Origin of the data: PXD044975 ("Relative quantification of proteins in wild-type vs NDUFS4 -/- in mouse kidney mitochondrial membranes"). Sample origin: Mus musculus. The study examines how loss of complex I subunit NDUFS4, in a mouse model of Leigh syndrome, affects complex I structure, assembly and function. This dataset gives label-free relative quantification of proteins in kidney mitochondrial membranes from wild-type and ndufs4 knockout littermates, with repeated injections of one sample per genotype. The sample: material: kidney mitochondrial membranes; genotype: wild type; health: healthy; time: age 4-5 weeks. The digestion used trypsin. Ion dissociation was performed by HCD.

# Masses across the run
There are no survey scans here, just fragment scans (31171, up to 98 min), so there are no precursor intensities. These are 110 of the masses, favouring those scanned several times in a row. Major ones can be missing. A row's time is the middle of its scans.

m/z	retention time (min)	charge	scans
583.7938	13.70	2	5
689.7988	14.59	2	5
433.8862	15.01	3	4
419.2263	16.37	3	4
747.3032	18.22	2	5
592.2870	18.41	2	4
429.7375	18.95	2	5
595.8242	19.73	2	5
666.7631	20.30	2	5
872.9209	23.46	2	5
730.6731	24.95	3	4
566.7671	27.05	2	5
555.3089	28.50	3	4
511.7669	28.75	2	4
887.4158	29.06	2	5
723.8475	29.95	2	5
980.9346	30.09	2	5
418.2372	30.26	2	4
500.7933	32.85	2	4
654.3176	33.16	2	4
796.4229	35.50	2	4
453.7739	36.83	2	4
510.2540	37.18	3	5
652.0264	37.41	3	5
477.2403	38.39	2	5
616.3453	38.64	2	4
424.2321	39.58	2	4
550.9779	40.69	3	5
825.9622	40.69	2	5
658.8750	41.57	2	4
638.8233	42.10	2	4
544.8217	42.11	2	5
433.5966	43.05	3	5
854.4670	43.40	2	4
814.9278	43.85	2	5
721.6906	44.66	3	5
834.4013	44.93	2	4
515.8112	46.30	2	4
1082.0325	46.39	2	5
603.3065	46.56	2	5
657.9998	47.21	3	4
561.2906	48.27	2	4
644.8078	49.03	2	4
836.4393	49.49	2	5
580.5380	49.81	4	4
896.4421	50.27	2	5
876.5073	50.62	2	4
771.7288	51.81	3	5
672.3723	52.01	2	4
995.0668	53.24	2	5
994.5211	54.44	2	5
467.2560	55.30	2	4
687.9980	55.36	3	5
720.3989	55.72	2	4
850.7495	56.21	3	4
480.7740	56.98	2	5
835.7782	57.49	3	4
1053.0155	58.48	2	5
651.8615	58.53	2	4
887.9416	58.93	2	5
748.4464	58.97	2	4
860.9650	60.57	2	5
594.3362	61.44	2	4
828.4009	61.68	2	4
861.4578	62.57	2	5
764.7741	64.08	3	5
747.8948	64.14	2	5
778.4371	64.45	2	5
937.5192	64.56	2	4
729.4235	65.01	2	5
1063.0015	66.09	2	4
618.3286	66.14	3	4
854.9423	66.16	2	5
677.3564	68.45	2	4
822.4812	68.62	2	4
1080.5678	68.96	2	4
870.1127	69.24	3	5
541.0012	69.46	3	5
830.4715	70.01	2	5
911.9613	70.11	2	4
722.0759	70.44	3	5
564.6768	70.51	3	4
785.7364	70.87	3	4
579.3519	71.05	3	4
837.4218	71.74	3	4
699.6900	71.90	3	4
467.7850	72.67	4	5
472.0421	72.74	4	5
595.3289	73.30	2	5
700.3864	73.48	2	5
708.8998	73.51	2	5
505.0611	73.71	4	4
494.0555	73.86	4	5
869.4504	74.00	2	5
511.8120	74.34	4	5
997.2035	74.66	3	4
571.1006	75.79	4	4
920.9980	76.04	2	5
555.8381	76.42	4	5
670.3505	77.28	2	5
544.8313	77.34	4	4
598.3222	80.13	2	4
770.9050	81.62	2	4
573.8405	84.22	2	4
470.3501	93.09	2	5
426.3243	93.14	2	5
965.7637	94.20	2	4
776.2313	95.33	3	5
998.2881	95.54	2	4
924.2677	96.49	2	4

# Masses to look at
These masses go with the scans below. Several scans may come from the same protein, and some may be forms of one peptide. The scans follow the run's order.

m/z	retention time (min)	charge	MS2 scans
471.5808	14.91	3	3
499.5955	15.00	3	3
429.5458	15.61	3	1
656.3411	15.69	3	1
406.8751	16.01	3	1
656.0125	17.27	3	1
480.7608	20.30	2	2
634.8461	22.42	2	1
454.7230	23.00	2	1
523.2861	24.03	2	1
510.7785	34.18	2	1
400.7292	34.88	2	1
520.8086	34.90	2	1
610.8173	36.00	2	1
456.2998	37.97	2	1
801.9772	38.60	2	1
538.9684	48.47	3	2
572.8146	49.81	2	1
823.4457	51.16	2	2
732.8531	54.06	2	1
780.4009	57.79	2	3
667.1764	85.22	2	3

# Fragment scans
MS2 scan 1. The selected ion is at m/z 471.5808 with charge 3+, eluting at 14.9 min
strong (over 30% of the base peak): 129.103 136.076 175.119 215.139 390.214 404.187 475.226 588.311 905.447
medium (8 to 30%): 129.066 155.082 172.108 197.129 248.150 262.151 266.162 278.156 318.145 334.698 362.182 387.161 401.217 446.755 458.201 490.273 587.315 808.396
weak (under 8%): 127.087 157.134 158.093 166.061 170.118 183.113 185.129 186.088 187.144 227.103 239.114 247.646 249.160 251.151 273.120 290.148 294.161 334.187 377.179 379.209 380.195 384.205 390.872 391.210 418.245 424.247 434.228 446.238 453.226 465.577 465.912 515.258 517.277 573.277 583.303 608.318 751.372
Peptide call: EIHKPGYLANDR - confident, 99%
From: Radixin (Rdx, P26043)
Peak identities: 175.119 [y1+], 290.148 [y2+], 404.187 [y3+], 475.226 [y4+], 588.311 [y5+], 751.372 [y6+], 808.396 [y7+], 905.447 [y8+], 453.226 [y8++], 517.277 [y9++], 390.872 [y10+++], 380.195 [b3+], 158.093 [y1-NH3+], 273.120 [y2-NH3+], 387.161 [y3-NH3+], 458.201 [y4-NH3+], 362.182 [b3-H2O+], 490.273 [b4-H2O+], 215.139 [a2+], 465.577 [prec-H2O+++], 465.912 [prec-NH3+++], 127.087 [internal PG-CO], 155.082 [internal PG], 157.134 [internal LA-CO], 185.129 [internal LA], 186.088 [internal AN], 251.151 [internal IH], 266.162 [internal HK], 318.145 [internal PGY], 446.238 [internal KPGY], 136.076 [imm Y], 391.210 [y10+++ M+1]

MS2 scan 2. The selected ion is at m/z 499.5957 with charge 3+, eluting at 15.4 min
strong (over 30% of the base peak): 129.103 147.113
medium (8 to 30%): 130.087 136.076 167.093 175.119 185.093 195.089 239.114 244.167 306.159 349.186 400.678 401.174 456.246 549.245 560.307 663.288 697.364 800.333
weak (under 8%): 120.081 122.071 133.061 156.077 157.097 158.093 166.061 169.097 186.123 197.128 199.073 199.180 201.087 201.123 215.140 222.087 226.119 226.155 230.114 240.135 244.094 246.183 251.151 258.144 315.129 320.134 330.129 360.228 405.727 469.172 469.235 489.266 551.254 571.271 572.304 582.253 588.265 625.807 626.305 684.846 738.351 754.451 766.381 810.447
Peptide call: KTQN(+0.98)DVLHAENVK - fairly confident, 95%; else KTQ(+0.98)NDVLHAENVK - doubtful, 5%
The fragments leave the site open.
From: Radixin (Rdx, P26043)
Peak identities (top candidate): 147.113 [y1+], 246.183 [y2+], 360.228 [y3+], 489.266 [y4+], 560.307 [y5+], 697.364 [y6+], 349.186 [y6++], 810.447 [y7+], 405.727 [y7++], 684.846 [y12++], 588.265 [b5+], 469.235 [b8++], 626.305 [b11++], 129.103 [y1-H2O+], 130.087 [y1-NH3+], 625.807 [y11-NH3++], 315.129 [internal AEN], 330.129 [internal N(+0.98)DV]

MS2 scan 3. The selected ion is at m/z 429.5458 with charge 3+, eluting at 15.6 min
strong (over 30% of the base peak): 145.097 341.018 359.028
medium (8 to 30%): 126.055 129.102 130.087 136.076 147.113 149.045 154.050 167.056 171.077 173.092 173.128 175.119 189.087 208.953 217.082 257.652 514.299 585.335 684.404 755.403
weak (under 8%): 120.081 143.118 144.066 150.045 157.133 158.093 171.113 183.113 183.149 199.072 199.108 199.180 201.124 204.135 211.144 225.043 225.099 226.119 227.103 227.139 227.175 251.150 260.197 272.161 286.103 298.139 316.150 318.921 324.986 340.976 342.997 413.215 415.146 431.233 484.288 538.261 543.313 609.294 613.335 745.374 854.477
Peptide call: SESEVAAESHLK - fairly confident, 95%
From: Protein disulfide-isomerase A5 (Pdia5, Q921X9)
Peak identities: 147.113 [y1+], 260.197 [y2+], 484.288 [y4+], 613.335 [y5+], 755.403 [y7+], 854.477 [y8+], 217.082 [b2+], 129.102 [y1-H2O+], 130.087 [y1-NH3+], 199.072 [b2-H2O+], 286.103 [b3-H2O+], 415.146 [b4-H2O+], 189.087 [a2+]

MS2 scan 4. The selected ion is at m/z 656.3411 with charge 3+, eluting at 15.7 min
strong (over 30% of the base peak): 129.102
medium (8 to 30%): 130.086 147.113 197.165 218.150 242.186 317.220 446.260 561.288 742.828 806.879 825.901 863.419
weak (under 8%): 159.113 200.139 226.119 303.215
Peptide call: KIIKDGEQHEDLN(+0.98)EVAK - confident, 98%
From: Apoptosis-inducing factor 1, mitochondrial (Aifm1, Q9Z0X1)
Peak identities: 147.113 [y1+], 218.150 [y2+], 317.220 [y3+], 159.113 [y3++], 446.260 [y4+], 561.288 [y5+], 742.828 [y13++], 806.879 [y14++], 863.419 [y15++], 242.186 [b2+], 825.901 [b14++], 129.102 [y1-H2O+], 130.086 [y1-NH3+], 200.139 [y2-H2O+]

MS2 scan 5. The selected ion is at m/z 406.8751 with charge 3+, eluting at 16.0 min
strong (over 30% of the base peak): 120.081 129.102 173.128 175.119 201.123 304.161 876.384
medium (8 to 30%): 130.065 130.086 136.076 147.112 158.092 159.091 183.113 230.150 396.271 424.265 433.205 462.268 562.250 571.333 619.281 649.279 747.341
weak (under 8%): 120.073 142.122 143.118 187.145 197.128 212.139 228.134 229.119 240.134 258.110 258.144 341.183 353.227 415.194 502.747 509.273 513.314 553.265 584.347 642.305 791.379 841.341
Peptide call: LTKEQWEER - confident, 99%
From: Radixin (Rdx, P26043)
Peak identities: 175.119 [y1+], 304.161 [y2+], 433.205 [y3+], 619.281 [y4+], 747.341 [y5+], 876.384 [y6+], 502.747 [y7++], 553.265 [y8++], 158.092 [y1-NH3+], 415.194 [y3-H2O+], 197.128 [b2-H2O+], 187.145 [a2+], 159.091 [imm W]

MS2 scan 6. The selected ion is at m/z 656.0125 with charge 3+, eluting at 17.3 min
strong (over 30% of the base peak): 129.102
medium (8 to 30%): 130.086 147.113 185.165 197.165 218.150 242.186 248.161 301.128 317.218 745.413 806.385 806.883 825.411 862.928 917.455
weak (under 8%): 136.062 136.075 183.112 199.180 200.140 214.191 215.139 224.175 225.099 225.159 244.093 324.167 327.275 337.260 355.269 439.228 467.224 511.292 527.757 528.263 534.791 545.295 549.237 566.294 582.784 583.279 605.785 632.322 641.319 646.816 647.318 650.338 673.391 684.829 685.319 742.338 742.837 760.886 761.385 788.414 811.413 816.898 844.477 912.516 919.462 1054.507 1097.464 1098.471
Relative to scan 4, the neutral mass is about 0.99 Da lighter. The peaks in common include that scan's b2+, y1+, y2+ and y3+. Shifted by that mass, divided by the ion's charge: that scan's b14++ to 825.411, y13++ to 742.338, y14++ to 806.385, y15++ to 862.928.
Peptide call: KIIKDGEQHEDLNEVAK - confident, 99%
From: Apoptosis-inducing factor 1, mitochondrial (Aifm1, Q9Z0X1)
Peak identities: 147.113 [y1+], 218.150 [y2+], 317.218 [y3+], 673.391 [y6+], 788.414 [y7+], 917.455 [y8+], 1054.507 [y9+], 527.757 [y9++], 684.829 [y12++], 742.338 [y13++], 806.385 [y14++], 862.928 [y15++], 919.462 [y16++], 242.186 [b2+], 355.269 [b3+], 912.516 [b8+], 647.318 [b11++], 760.886 [b13++], 825.411 [b14++], 129.102 [y1-H2O+], 130.086 [y1-NH3+], 200.140 [y2-H2O+], 582.784 [y10-H2O++], 583.279 [y10-NH3++], 224.175 [b2-H2O+], 225.159 [b2-NH3+], 337.260 [b3-H2O+], 816.898 [b14-NH3++], 214.191 [a2+], 327.275 [a3+], 650.338 [prec-NH3+++], 244.093 [internal NE], 528.263 [y9++ M+1], 742.837 [y13++ M+1], 761.385 [b13++ M+1], 806.883 [y14++ M+1]

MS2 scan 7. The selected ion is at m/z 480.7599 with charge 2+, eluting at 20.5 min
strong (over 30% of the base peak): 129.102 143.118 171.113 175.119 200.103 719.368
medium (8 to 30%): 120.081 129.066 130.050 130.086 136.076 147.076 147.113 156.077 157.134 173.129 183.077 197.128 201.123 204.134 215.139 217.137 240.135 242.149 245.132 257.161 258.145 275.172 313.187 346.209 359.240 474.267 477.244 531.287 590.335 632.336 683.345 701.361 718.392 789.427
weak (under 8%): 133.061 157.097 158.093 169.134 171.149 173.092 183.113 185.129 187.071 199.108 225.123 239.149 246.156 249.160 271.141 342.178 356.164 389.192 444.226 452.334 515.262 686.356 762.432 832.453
Peptide call: GAISTGDIAR - confident, 99%
From: Large ribosomal subunit protein uL3m (Mrpl3, Q99N95)
Peak identities: 175.119 [y1+], 246.156 [y2+], 359.240 [y3+], 474.267 [y4+], 531.287 [y5+], 632.336 [y6+], 719.368 [y7+], 832.453 [y8+], 129.066 [b2+], 242.149 [b3+], 158.093 [y1-NH3+], 701.361 [y7-H2O+]

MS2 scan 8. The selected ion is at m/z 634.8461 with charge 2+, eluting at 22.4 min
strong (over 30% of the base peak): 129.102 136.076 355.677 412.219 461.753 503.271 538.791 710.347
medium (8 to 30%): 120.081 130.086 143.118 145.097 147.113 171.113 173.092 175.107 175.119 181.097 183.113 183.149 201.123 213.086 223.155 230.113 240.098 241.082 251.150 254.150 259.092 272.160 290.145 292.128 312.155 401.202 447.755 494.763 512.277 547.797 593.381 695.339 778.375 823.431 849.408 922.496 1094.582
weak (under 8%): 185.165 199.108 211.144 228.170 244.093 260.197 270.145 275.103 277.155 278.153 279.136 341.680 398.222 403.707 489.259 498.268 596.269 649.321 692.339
Peptide call: KVETDHIVTAVG - confident, 99%
From: Apoptosis-inducing factor 1, mitochondrial (Aifm1, Q9Z0X1)
Peak identities: 175.107 [y2+], 228.170 [b2+], 710.347 [b6+], 355.677 [b6++], 823.431 [b7+], 412.219 [b7++], 922.496 [b8+], 461.753 [b8++], 512.277 [b9++], 1094.582 [b10+], 547.797 [b10++], 211.144 [b2-NH3+], 692.339 [b6-H2O+], 403.707 [b7-NH3++], 503.271 [b9-H2O++], 538.791 [b10-H2O++], 143.118 [internal AV-CO], 145.097 [internal TA-CO], 171.113 [internal AV], 173.092 [internal TA], 183.113 [internal VT-H2O], 201.123 [internal VT], 223.155 [internal HI-CO], 251.150 [internal HI], 254.150 [internal VTA-H2O], 272.160 [internal VTA]

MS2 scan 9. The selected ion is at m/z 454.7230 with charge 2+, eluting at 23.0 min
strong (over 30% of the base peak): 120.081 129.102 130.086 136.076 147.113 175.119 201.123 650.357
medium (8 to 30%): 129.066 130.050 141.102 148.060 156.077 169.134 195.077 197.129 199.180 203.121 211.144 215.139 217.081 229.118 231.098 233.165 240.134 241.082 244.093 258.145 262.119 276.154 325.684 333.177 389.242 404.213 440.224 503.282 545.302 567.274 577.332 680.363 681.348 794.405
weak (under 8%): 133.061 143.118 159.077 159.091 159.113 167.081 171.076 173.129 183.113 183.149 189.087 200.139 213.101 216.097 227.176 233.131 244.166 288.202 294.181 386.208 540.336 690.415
Peptide call: EEFNIEK - confident, 99%
From: V-type proton ATPase subunit E 1 (Atp6v1e1, P50518) (or a close relative)
Peak identities: 147.113 [y1+], 276.154 [y2+], 389.242 [y3+], 503.282 [y4+], 650.357 [y5+], 325.684 [y5++], 129.102 [y1-H2O+], 130.086 [y1-NH3+], 258.145 [y2-H2O+], 241.082 [b2-H2O+], 231.098 [a2+], 120.081 [imm F]

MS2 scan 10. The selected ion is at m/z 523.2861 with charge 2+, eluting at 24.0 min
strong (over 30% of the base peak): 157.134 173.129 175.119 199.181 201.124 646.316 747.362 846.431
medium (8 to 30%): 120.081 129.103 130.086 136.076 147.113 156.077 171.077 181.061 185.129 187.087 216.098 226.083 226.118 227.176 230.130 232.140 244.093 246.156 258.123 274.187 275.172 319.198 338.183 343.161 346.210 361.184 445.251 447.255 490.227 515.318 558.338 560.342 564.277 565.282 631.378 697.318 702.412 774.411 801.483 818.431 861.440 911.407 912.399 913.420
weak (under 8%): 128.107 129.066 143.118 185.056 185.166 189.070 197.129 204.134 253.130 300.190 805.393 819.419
Peptide call: NEVAALTAAGK as its M+1 isotope - fairly confident, 90%
From: ATP synthase F(1) complex subunit gamma, mitochondrial (Atp5f1c, Q91VR2)
Peak identities: 147.113 [y1+], 204.134 [y2+], 275.172 [y3+], 346.210 [y4+], 447.255 [y5+], 560.342 [y6+], 631.378 [y7+], 702.412 [y8+], 801.483 [y9+], 244.093 [b2+], 343.161 [b3+], 129.103 [y1-H2O+], 130.086 [y1-NH3+], 226.083 [b2-H2O+], 216.098 [a2+]

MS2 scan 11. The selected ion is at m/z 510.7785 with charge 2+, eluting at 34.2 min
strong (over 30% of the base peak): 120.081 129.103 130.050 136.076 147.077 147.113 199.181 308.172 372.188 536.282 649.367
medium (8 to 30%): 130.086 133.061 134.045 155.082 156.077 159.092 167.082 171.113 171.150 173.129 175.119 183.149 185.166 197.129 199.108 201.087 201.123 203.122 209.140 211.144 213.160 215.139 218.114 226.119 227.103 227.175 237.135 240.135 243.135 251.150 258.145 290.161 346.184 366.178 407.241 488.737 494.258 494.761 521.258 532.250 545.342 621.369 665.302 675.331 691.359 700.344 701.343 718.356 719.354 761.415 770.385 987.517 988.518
Peptide call: GIHVEIPGAQ - confident, 99%
From: Electron transfer flavoprotein subunit beta (Etfb, Q9DCW4)
Peak identities: 147.077 [y1+], 218.114 [y2+], 372.188 [y4+], 171.113 [b2+], 308.172 [b3+], 407.241 [b4+], 536.282 [b5+], 649.367 [b6+], 130.050 [y1-NH3+], 201.087 [y2-NH3+], 290.161 [b3-H2O+], 621.369 [a6+], 226.119 [internal PGA], 366.178 [internal HVE]

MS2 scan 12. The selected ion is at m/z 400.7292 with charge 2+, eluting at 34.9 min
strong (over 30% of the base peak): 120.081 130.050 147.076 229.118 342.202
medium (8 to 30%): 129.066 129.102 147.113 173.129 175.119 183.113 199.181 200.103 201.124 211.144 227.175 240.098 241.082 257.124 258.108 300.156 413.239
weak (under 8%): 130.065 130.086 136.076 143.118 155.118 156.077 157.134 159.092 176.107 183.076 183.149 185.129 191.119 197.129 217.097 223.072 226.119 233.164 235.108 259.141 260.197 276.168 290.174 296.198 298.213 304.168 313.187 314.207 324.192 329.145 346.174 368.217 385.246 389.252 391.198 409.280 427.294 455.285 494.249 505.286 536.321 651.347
Peptide call: LDLIAQQ - tentative, 40%; else IDLIAQQ - tentative, 40%
These differ only by I and L, which have the same mass.
From: V-type proton ATPase subunit E 1 (Atp6v1e1, P50518) (or a close relative), if the peptide is right
Peak identities (top candidate): 147.076 [y1+], 346.174 [y3+], 229.118 [b2+], 342.202 [b3+], 455.285 [b4+], 129.066 [y1-H2O+], 130.050 [y1-NH3+], 257.124 [y2-H2O+], 258.108 [y2-NH3+], 329.145 [y3-NH3+], 324.192 [b3-H2O+], 201.124 [a2+], 314.207 [a3+], 427.294 [a4+], 298.213 [internal LIA], 313.187 [internal IAQ], 413.239 [internal DLIA]

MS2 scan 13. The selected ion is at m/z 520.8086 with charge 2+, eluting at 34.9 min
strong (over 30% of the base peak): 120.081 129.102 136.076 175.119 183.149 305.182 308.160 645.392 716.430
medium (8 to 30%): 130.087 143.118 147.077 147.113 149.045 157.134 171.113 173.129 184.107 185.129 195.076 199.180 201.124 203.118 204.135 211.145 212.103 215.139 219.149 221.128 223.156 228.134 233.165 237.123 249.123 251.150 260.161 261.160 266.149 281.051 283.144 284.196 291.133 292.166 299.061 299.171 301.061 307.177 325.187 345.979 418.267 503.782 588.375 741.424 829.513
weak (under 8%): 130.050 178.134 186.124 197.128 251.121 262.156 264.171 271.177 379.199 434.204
Peptide call: NPLAGGLLTGK - confident, 99%
From: Aflatoxin B1 aldehyde reductase member 2 (Akr7a2, Q8CG76)
Peak identities: 147.113 [y1+], 204.135 [y2+], 305.182 [y3+], 418.267 [y4+], 588.375 [y6+], 645.392 [y7+], 716.430 [y8+], 829.513 [y9+], 212.103 [b2+], 325.187 [b3+], 129.102 [y1-H2O+], 130.087 [y1-NH3+], 186.124 [y2-H2O+], 195.076 [b2-NH3+], 307.177 [b3-H2O+], 308.160 [b3-NH3+], 379.199 [b4-NH3+], 184.107 [a2+], 228.134 [internal GGL], 284.196 [internal GLL], 299.171 [internal LAGG]

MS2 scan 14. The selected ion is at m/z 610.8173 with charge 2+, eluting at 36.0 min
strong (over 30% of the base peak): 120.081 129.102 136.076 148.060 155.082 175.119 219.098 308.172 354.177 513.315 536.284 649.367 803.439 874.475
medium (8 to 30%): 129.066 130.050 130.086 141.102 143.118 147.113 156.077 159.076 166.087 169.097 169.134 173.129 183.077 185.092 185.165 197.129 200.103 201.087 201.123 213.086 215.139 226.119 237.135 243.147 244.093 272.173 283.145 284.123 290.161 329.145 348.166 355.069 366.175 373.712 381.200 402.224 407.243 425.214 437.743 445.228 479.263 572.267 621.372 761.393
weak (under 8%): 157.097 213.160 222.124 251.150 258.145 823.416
Compared with scan 11, this peptide measures about 200.08 Da heavier. Shared peaks include that scan's b3+, b4+, b5+ and b6+. Moved by the same mass: scan 11's y4+ to 572.267 (y6+ here).
Peptide call: GIHVEIPGAQAE - confident, 99%
From: Electron transfer flavoprotein subunit beta (Etfb, Q9DCW4)
Peak identities: 148.060 [y1+], 219.098 [y2+], 572.267 [y6+], 308.172 [b3+], 407.243 [b4+], 536.284 [b5+], 649.367 [b6+], 373.712 [b7++], 803.439 [b8+], 402.224 [b8++], 874.475 [b9+], 437.743 [b9++], 130.050 [y1-H2O+], 201.087 [y2-H2O+], 329.145 [y3-H2O+], 290.161 [b3-H2O+], 143.118 [a2+], 621.372 [a6+], 129.066 [internal GA], 155.082 [internal PG], 200.103 [internal AQ], 226.119 [internal PGA], 237.135 [internal HV], 251.150 [internal IH], 348.166 [internal HVE-H2O], 354.177 [internal PGAQ], 366.175 [internal HVE], 425.214 [internal PGAQA], 479.263 [internal IHVE]

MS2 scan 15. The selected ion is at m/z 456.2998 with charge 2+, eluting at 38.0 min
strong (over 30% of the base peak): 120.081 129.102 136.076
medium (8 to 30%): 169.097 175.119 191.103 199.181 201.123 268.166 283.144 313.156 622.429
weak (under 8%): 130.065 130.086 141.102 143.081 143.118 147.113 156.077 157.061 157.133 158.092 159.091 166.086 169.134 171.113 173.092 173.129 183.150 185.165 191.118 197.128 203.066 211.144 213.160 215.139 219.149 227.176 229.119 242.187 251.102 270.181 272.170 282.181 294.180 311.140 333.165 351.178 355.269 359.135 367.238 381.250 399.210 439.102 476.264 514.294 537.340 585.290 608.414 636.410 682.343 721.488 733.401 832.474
Peptide call: unknown

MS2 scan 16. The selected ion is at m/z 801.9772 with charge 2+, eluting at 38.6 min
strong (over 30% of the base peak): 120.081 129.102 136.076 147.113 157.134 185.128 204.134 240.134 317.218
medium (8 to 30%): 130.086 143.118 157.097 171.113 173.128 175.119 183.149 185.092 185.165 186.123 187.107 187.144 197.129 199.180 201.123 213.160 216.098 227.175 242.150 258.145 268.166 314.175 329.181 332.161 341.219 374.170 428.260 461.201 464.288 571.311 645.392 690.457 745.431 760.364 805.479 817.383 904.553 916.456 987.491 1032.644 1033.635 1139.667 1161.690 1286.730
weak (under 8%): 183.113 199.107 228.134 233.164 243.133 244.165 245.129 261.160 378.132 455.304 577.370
Peptide call: LAEKEKVDLLFLGK - confident, 99%
From: Electron transfer flavoprotein subunit beta (Etfb, Q9DCW4)
Peak identities: 147.113 [y1+], 204.134 [y2+], 317.218 [y3+], 464.288 [y4+], 577.370 [y5+], 690.457 [y6+], 805.479 [y7+], 904.553 [y8+], 1032.644 [y9+], 1161.690 [y10+], 645.392 [y11++], 745.431 [y13++], 185.128 [b2+], 314.175 [b3+], 571.311 [b5+], 1139.667 [b10+], 1286.730 [b11+], 129.102 [y1-H2O+], 130.086 [y1-NH3+], 186.123 [y2-H2O+], 187.107 [y2-NH3+], 157.134 [a2+], 143.118 [internal LG-CO], 171.113 [internal LG], 199.180 [internal LL-CO], 227.175 [internal LL], 233.164 [internal LF-CO], 240.134 [internal EK-H2O], 258.145 [internal EK], 261.160 [internal LF], 329.181 [internal AEK], 120.081 [imm F]

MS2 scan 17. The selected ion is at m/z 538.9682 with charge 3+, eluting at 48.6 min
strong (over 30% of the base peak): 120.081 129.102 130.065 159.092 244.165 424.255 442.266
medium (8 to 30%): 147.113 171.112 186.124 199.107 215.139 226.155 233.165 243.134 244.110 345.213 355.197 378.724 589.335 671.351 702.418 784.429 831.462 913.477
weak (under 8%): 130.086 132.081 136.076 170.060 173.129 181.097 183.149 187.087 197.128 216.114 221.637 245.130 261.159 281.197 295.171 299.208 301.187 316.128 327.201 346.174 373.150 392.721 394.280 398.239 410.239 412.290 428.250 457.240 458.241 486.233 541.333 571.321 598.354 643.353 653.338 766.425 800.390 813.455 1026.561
Peptide call: IGKLEGWELFPTPK - confident, 99%
From: NADH dehydrogenase [ubiquinone] 1 alpha subcomplex subunit 11 (Ndufa11, Q9D8B4)
Peak identities: 147.113 [y1+], 244.165 [y2+], 345.213 [y3+], 442.266 [y4+], 221.637 [y4++], 589.335 [y5+], 295.171 [y5++], 702.418 [y6+], 831.462 [y7+], 171.112 [b2+], 299.208 [b3+], 412.290 [b4+], 541.333 [b5+], 598.354 [b6+], 784.429 [b7+], 392.721 [b7++], 913.477 [b8+], 457.240 [b8++], 1026.561 [b9+], 129.102 [y1-H2O+], 130.086 [y1-NH3+], 226.155 [y2-H2O+], 327.201 [y3-H2O+], 424.255 [y4-H2O+], 571.321 [y5-H2O+], 813.455 [y7-H2O+], 281.197 [b3-H2O+], 394.280 [b4-H2O+], 766.425 [b7-H2O+], 181.097 [internal PT-H2O], 186.124 [internal GK], 199.107 [internal PT], 215.139 [internal LE-CO], 216.114 [internal GW-CO], 233.165 [internal LF-CO], 243.134 [internal LE], 244.110 [internal GW], 245.130 [internal FP], 261.159 [internal LF], 316.128 [internal WE], 346.174 [internal FPT], 373.150 [internal EGW], 428.250 [internal GKLE], 486.233 [internal LEGW], 120.081 [imm F], 159.092 [imm W]

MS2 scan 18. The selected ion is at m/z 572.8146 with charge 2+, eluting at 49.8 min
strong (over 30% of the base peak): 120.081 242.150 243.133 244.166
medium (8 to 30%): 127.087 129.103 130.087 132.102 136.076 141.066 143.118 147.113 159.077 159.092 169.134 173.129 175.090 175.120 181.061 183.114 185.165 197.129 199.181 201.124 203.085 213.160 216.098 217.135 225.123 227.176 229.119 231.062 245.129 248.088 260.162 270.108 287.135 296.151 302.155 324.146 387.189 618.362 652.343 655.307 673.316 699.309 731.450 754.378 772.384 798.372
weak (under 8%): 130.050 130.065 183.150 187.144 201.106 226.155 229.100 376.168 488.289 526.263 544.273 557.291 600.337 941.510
Peptide call: SQASGIEVIQL - confident, 99%
From: Apoptosis-inducing factor 1, mitochondrial (Aifm1, Q9Z0X1)
Peak identities: 132.102 [y1+], 260.162 [y2+], 216.098 [b2+], 287.135 [b3+], 544.273 [b6+], 673.316 [b7+], 772.384 [b8+], 242.150 [y2-H2O+], 243.133 [y2-NH3+], 270.108 [b3-NH3+], 526.263 [b6-H2O+], 655.307 [b7-H2O+], 754.378 [b8-H2O+], 387.189 [internal SGIE]

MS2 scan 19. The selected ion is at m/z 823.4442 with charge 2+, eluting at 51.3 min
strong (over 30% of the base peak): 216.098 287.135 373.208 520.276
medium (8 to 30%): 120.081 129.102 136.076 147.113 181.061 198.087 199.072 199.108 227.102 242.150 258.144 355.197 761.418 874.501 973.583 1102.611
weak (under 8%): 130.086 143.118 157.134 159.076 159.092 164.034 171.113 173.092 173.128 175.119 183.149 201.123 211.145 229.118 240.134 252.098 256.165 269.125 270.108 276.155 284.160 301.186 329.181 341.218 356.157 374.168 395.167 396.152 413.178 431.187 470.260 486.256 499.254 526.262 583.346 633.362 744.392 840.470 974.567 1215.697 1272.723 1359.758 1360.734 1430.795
Compared with scan 18, the neutral mass is about 501.26 Da heavier. Shared peaks include scan 18's b2+ and b3+. Shifted by that mass: that scan's y1+ to 633.362 (y5+ here), y2+ to 761.418 (y6+ here).
Peptide call: SQASGIEVIQLFPEK - confident, 99%
From: Apoptosis-inducing factor 1, mitochondrial (Aifm1, Q9Z0X1)
Peak identities: 147.113 [y1+], 276.155 [y2+], 373.208 [y3+], 520.276 [y4+], 633.362 [y5+], 761.418 [y6+], 874.501 [y7+], 973.583 [y8+], 1102.611 [y9+], 1215.697 [y10+], 1272.723 [y11+], 1359.758 [y12+], 1430.795 [y13+], 216.098 [b2+], 287.135 [b3+], 374.168 [b4+], 431.187 [b5+], 129.102 [y1-H2O+], 130.086 [y1-NH3+], 258.144 [y2-H2O+], 355.197 [y3-H2O+], 744.392 [y6-NH3+], 198.087 [b2-H2O+], 199.072 [b2-NH3+], 269.125 [b3-H2O+], 270.108 [b3-NH3+], 356.157 [b4-H2O+], 413.178 [b5-H2O+], 526.262 [b6-H2O+], 143.118 [internal GI-CO], 159.076 [internal AS], 171.113 [internal GI], 199.108 [internal PE-CO], 201.123 [internal EV-CO], 227.102 [internal PE], 229.118 [internal EV], 242.150 [internal IQ], 329.181 [internal ASGI], 341.218 [internal VIQ], 470.260 [internal EVIQ], 120.081 [imm F]

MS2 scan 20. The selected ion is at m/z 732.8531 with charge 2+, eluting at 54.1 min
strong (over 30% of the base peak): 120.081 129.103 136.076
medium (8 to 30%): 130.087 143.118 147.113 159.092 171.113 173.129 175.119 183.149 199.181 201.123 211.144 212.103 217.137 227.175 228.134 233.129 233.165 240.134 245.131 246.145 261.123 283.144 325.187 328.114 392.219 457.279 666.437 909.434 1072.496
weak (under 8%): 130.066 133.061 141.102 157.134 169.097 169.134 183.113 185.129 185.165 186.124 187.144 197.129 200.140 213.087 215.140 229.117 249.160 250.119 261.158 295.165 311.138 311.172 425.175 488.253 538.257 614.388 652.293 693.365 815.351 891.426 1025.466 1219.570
Peptide call: EKPDDPLNYFIGG - leaning, 70%
From: NADH dehydrogenase [ubiquinone] 1 alpha subcomplex subunit 11 (Ndufa11, Q9D8B4), if the peptide is right
Peak identities: 133.061 [y2+], 246.145 [y3+], 909.434 [b8+], 1072.496 [b9+], 1219.570 [b10+], 228.134 [y3-H2O+], 240.134 [b2-H2O+], 891.426 [b8-H2O+], 325.187 [internal PLN], 328.114 [internal PDD], 488.253 [internal PLNY], 652.293 [internal PDDPLN], 120.081 [imm F], 136.076 [imm Y]

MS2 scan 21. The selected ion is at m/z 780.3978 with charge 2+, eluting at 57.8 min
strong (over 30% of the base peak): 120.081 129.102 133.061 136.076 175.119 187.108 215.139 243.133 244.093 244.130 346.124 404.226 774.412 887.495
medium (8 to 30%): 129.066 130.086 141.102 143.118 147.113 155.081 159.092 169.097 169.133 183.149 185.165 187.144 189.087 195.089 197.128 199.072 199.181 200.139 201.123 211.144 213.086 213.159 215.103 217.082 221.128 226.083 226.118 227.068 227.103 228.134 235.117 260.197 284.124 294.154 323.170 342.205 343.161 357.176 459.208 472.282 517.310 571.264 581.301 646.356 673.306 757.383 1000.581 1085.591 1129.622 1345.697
Peptide call: DVSEELIQEITQR - confident, 99%
From: Radixin (Rdx, P26043)
Peak identities: 175.119 [y1+], 404.226 [y3+], 517.310 [y4+], 646.356 [y5+], 774.412 [y6+], 887.495 [y7+], 1000.581 [y8+], 1129.622 [y9+], 1345.697 [y11+], 215.103 [b2+], 673.306 [b6+], 757.383 [y6-NH3+], 284.124 [b3-H2O+], 187.108 [a2+], 346.124 [internal SEE], 459.208 [internal SEEL]

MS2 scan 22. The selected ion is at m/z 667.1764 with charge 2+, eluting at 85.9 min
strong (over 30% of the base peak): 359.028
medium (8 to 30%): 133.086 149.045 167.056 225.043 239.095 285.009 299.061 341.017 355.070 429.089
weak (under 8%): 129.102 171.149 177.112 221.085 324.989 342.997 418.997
Peptide call: none found

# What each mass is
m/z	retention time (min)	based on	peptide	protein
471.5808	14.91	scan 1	EIHKPGYLANDR	Rdx
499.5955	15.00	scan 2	KTQN(+0.98)DVLHAENVK (site uncertain)	Rdx
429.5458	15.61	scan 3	SESEVAAESHLK	Pdia5
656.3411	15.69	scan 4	KIIKDGEQHEDLN(+0.98)EVAK	Aifm1
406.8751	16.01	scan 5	LTKEQWEER	Rdx
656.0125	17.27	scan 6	KIIKDGEQHEDLNEVAK	Aifm1
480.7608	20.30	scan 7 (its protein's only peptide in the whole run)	GAISTGDIAR	Mrpl3 (rests on one peptide)
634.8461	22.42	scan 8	KVETDHIVTAVG	Aifm1
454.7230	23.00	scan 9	EEFNIEK	Atp6v1e1 (or a close relative)
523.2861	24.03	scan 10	NEVAALTAAGK as its M+1 isotope	Atp5f1c
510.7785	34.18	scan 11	GIHVEIPGAQ	Etfb
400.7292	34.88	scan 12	LDLIAQQ (only a guess)	Atp6v1e1 (or a close relative), if the peptide is right
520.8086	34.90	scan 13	NPLAGGLLTGK	Akr7a2
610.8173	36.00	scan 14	GIHVEIPGAQAE	Etfb
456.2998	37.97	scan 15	unknown	-
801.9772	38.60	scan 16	LAEKEKVDLLFLGK	Etfb
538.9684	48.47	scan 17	IGKLEGWELFPTPK	Ndufa11
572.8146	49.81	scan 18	SQASGIEVIQL	Aifm1
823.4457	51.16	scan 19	SQASGIEVIQLFPEK	Aifm1
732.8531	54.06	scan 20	EKPDDPLNYFIGG (uncertain)	Ndufa11, if the peptide is right
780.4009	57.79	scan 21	DVSEELIQEITQR	Rdx
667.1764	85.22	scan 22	unknown	-

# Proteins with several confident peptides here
- Scans 1, 2, 5 and 21: 4 peptides of Radixin (Rdx, P26043). These scans cover residues 88-100, 140-151, 163-171 and 544-556 of its 583 residues.
- Scans 4, 6, 8, 18 and 19: 4 peptides of Apoptosis-inducing factor 1, mitochondrial (Aifm1, Q9Z0X1). These scans cover residues 322-336, 387-398 and 589-605 of its 612 residues.
- Scans 11, 14 and 16: 3 peptides of Electron transfer flavoprotein subunit beta (Etfb, Q9DCW4). These scans cover residues 86-97 and 111-124 of its 255 residues.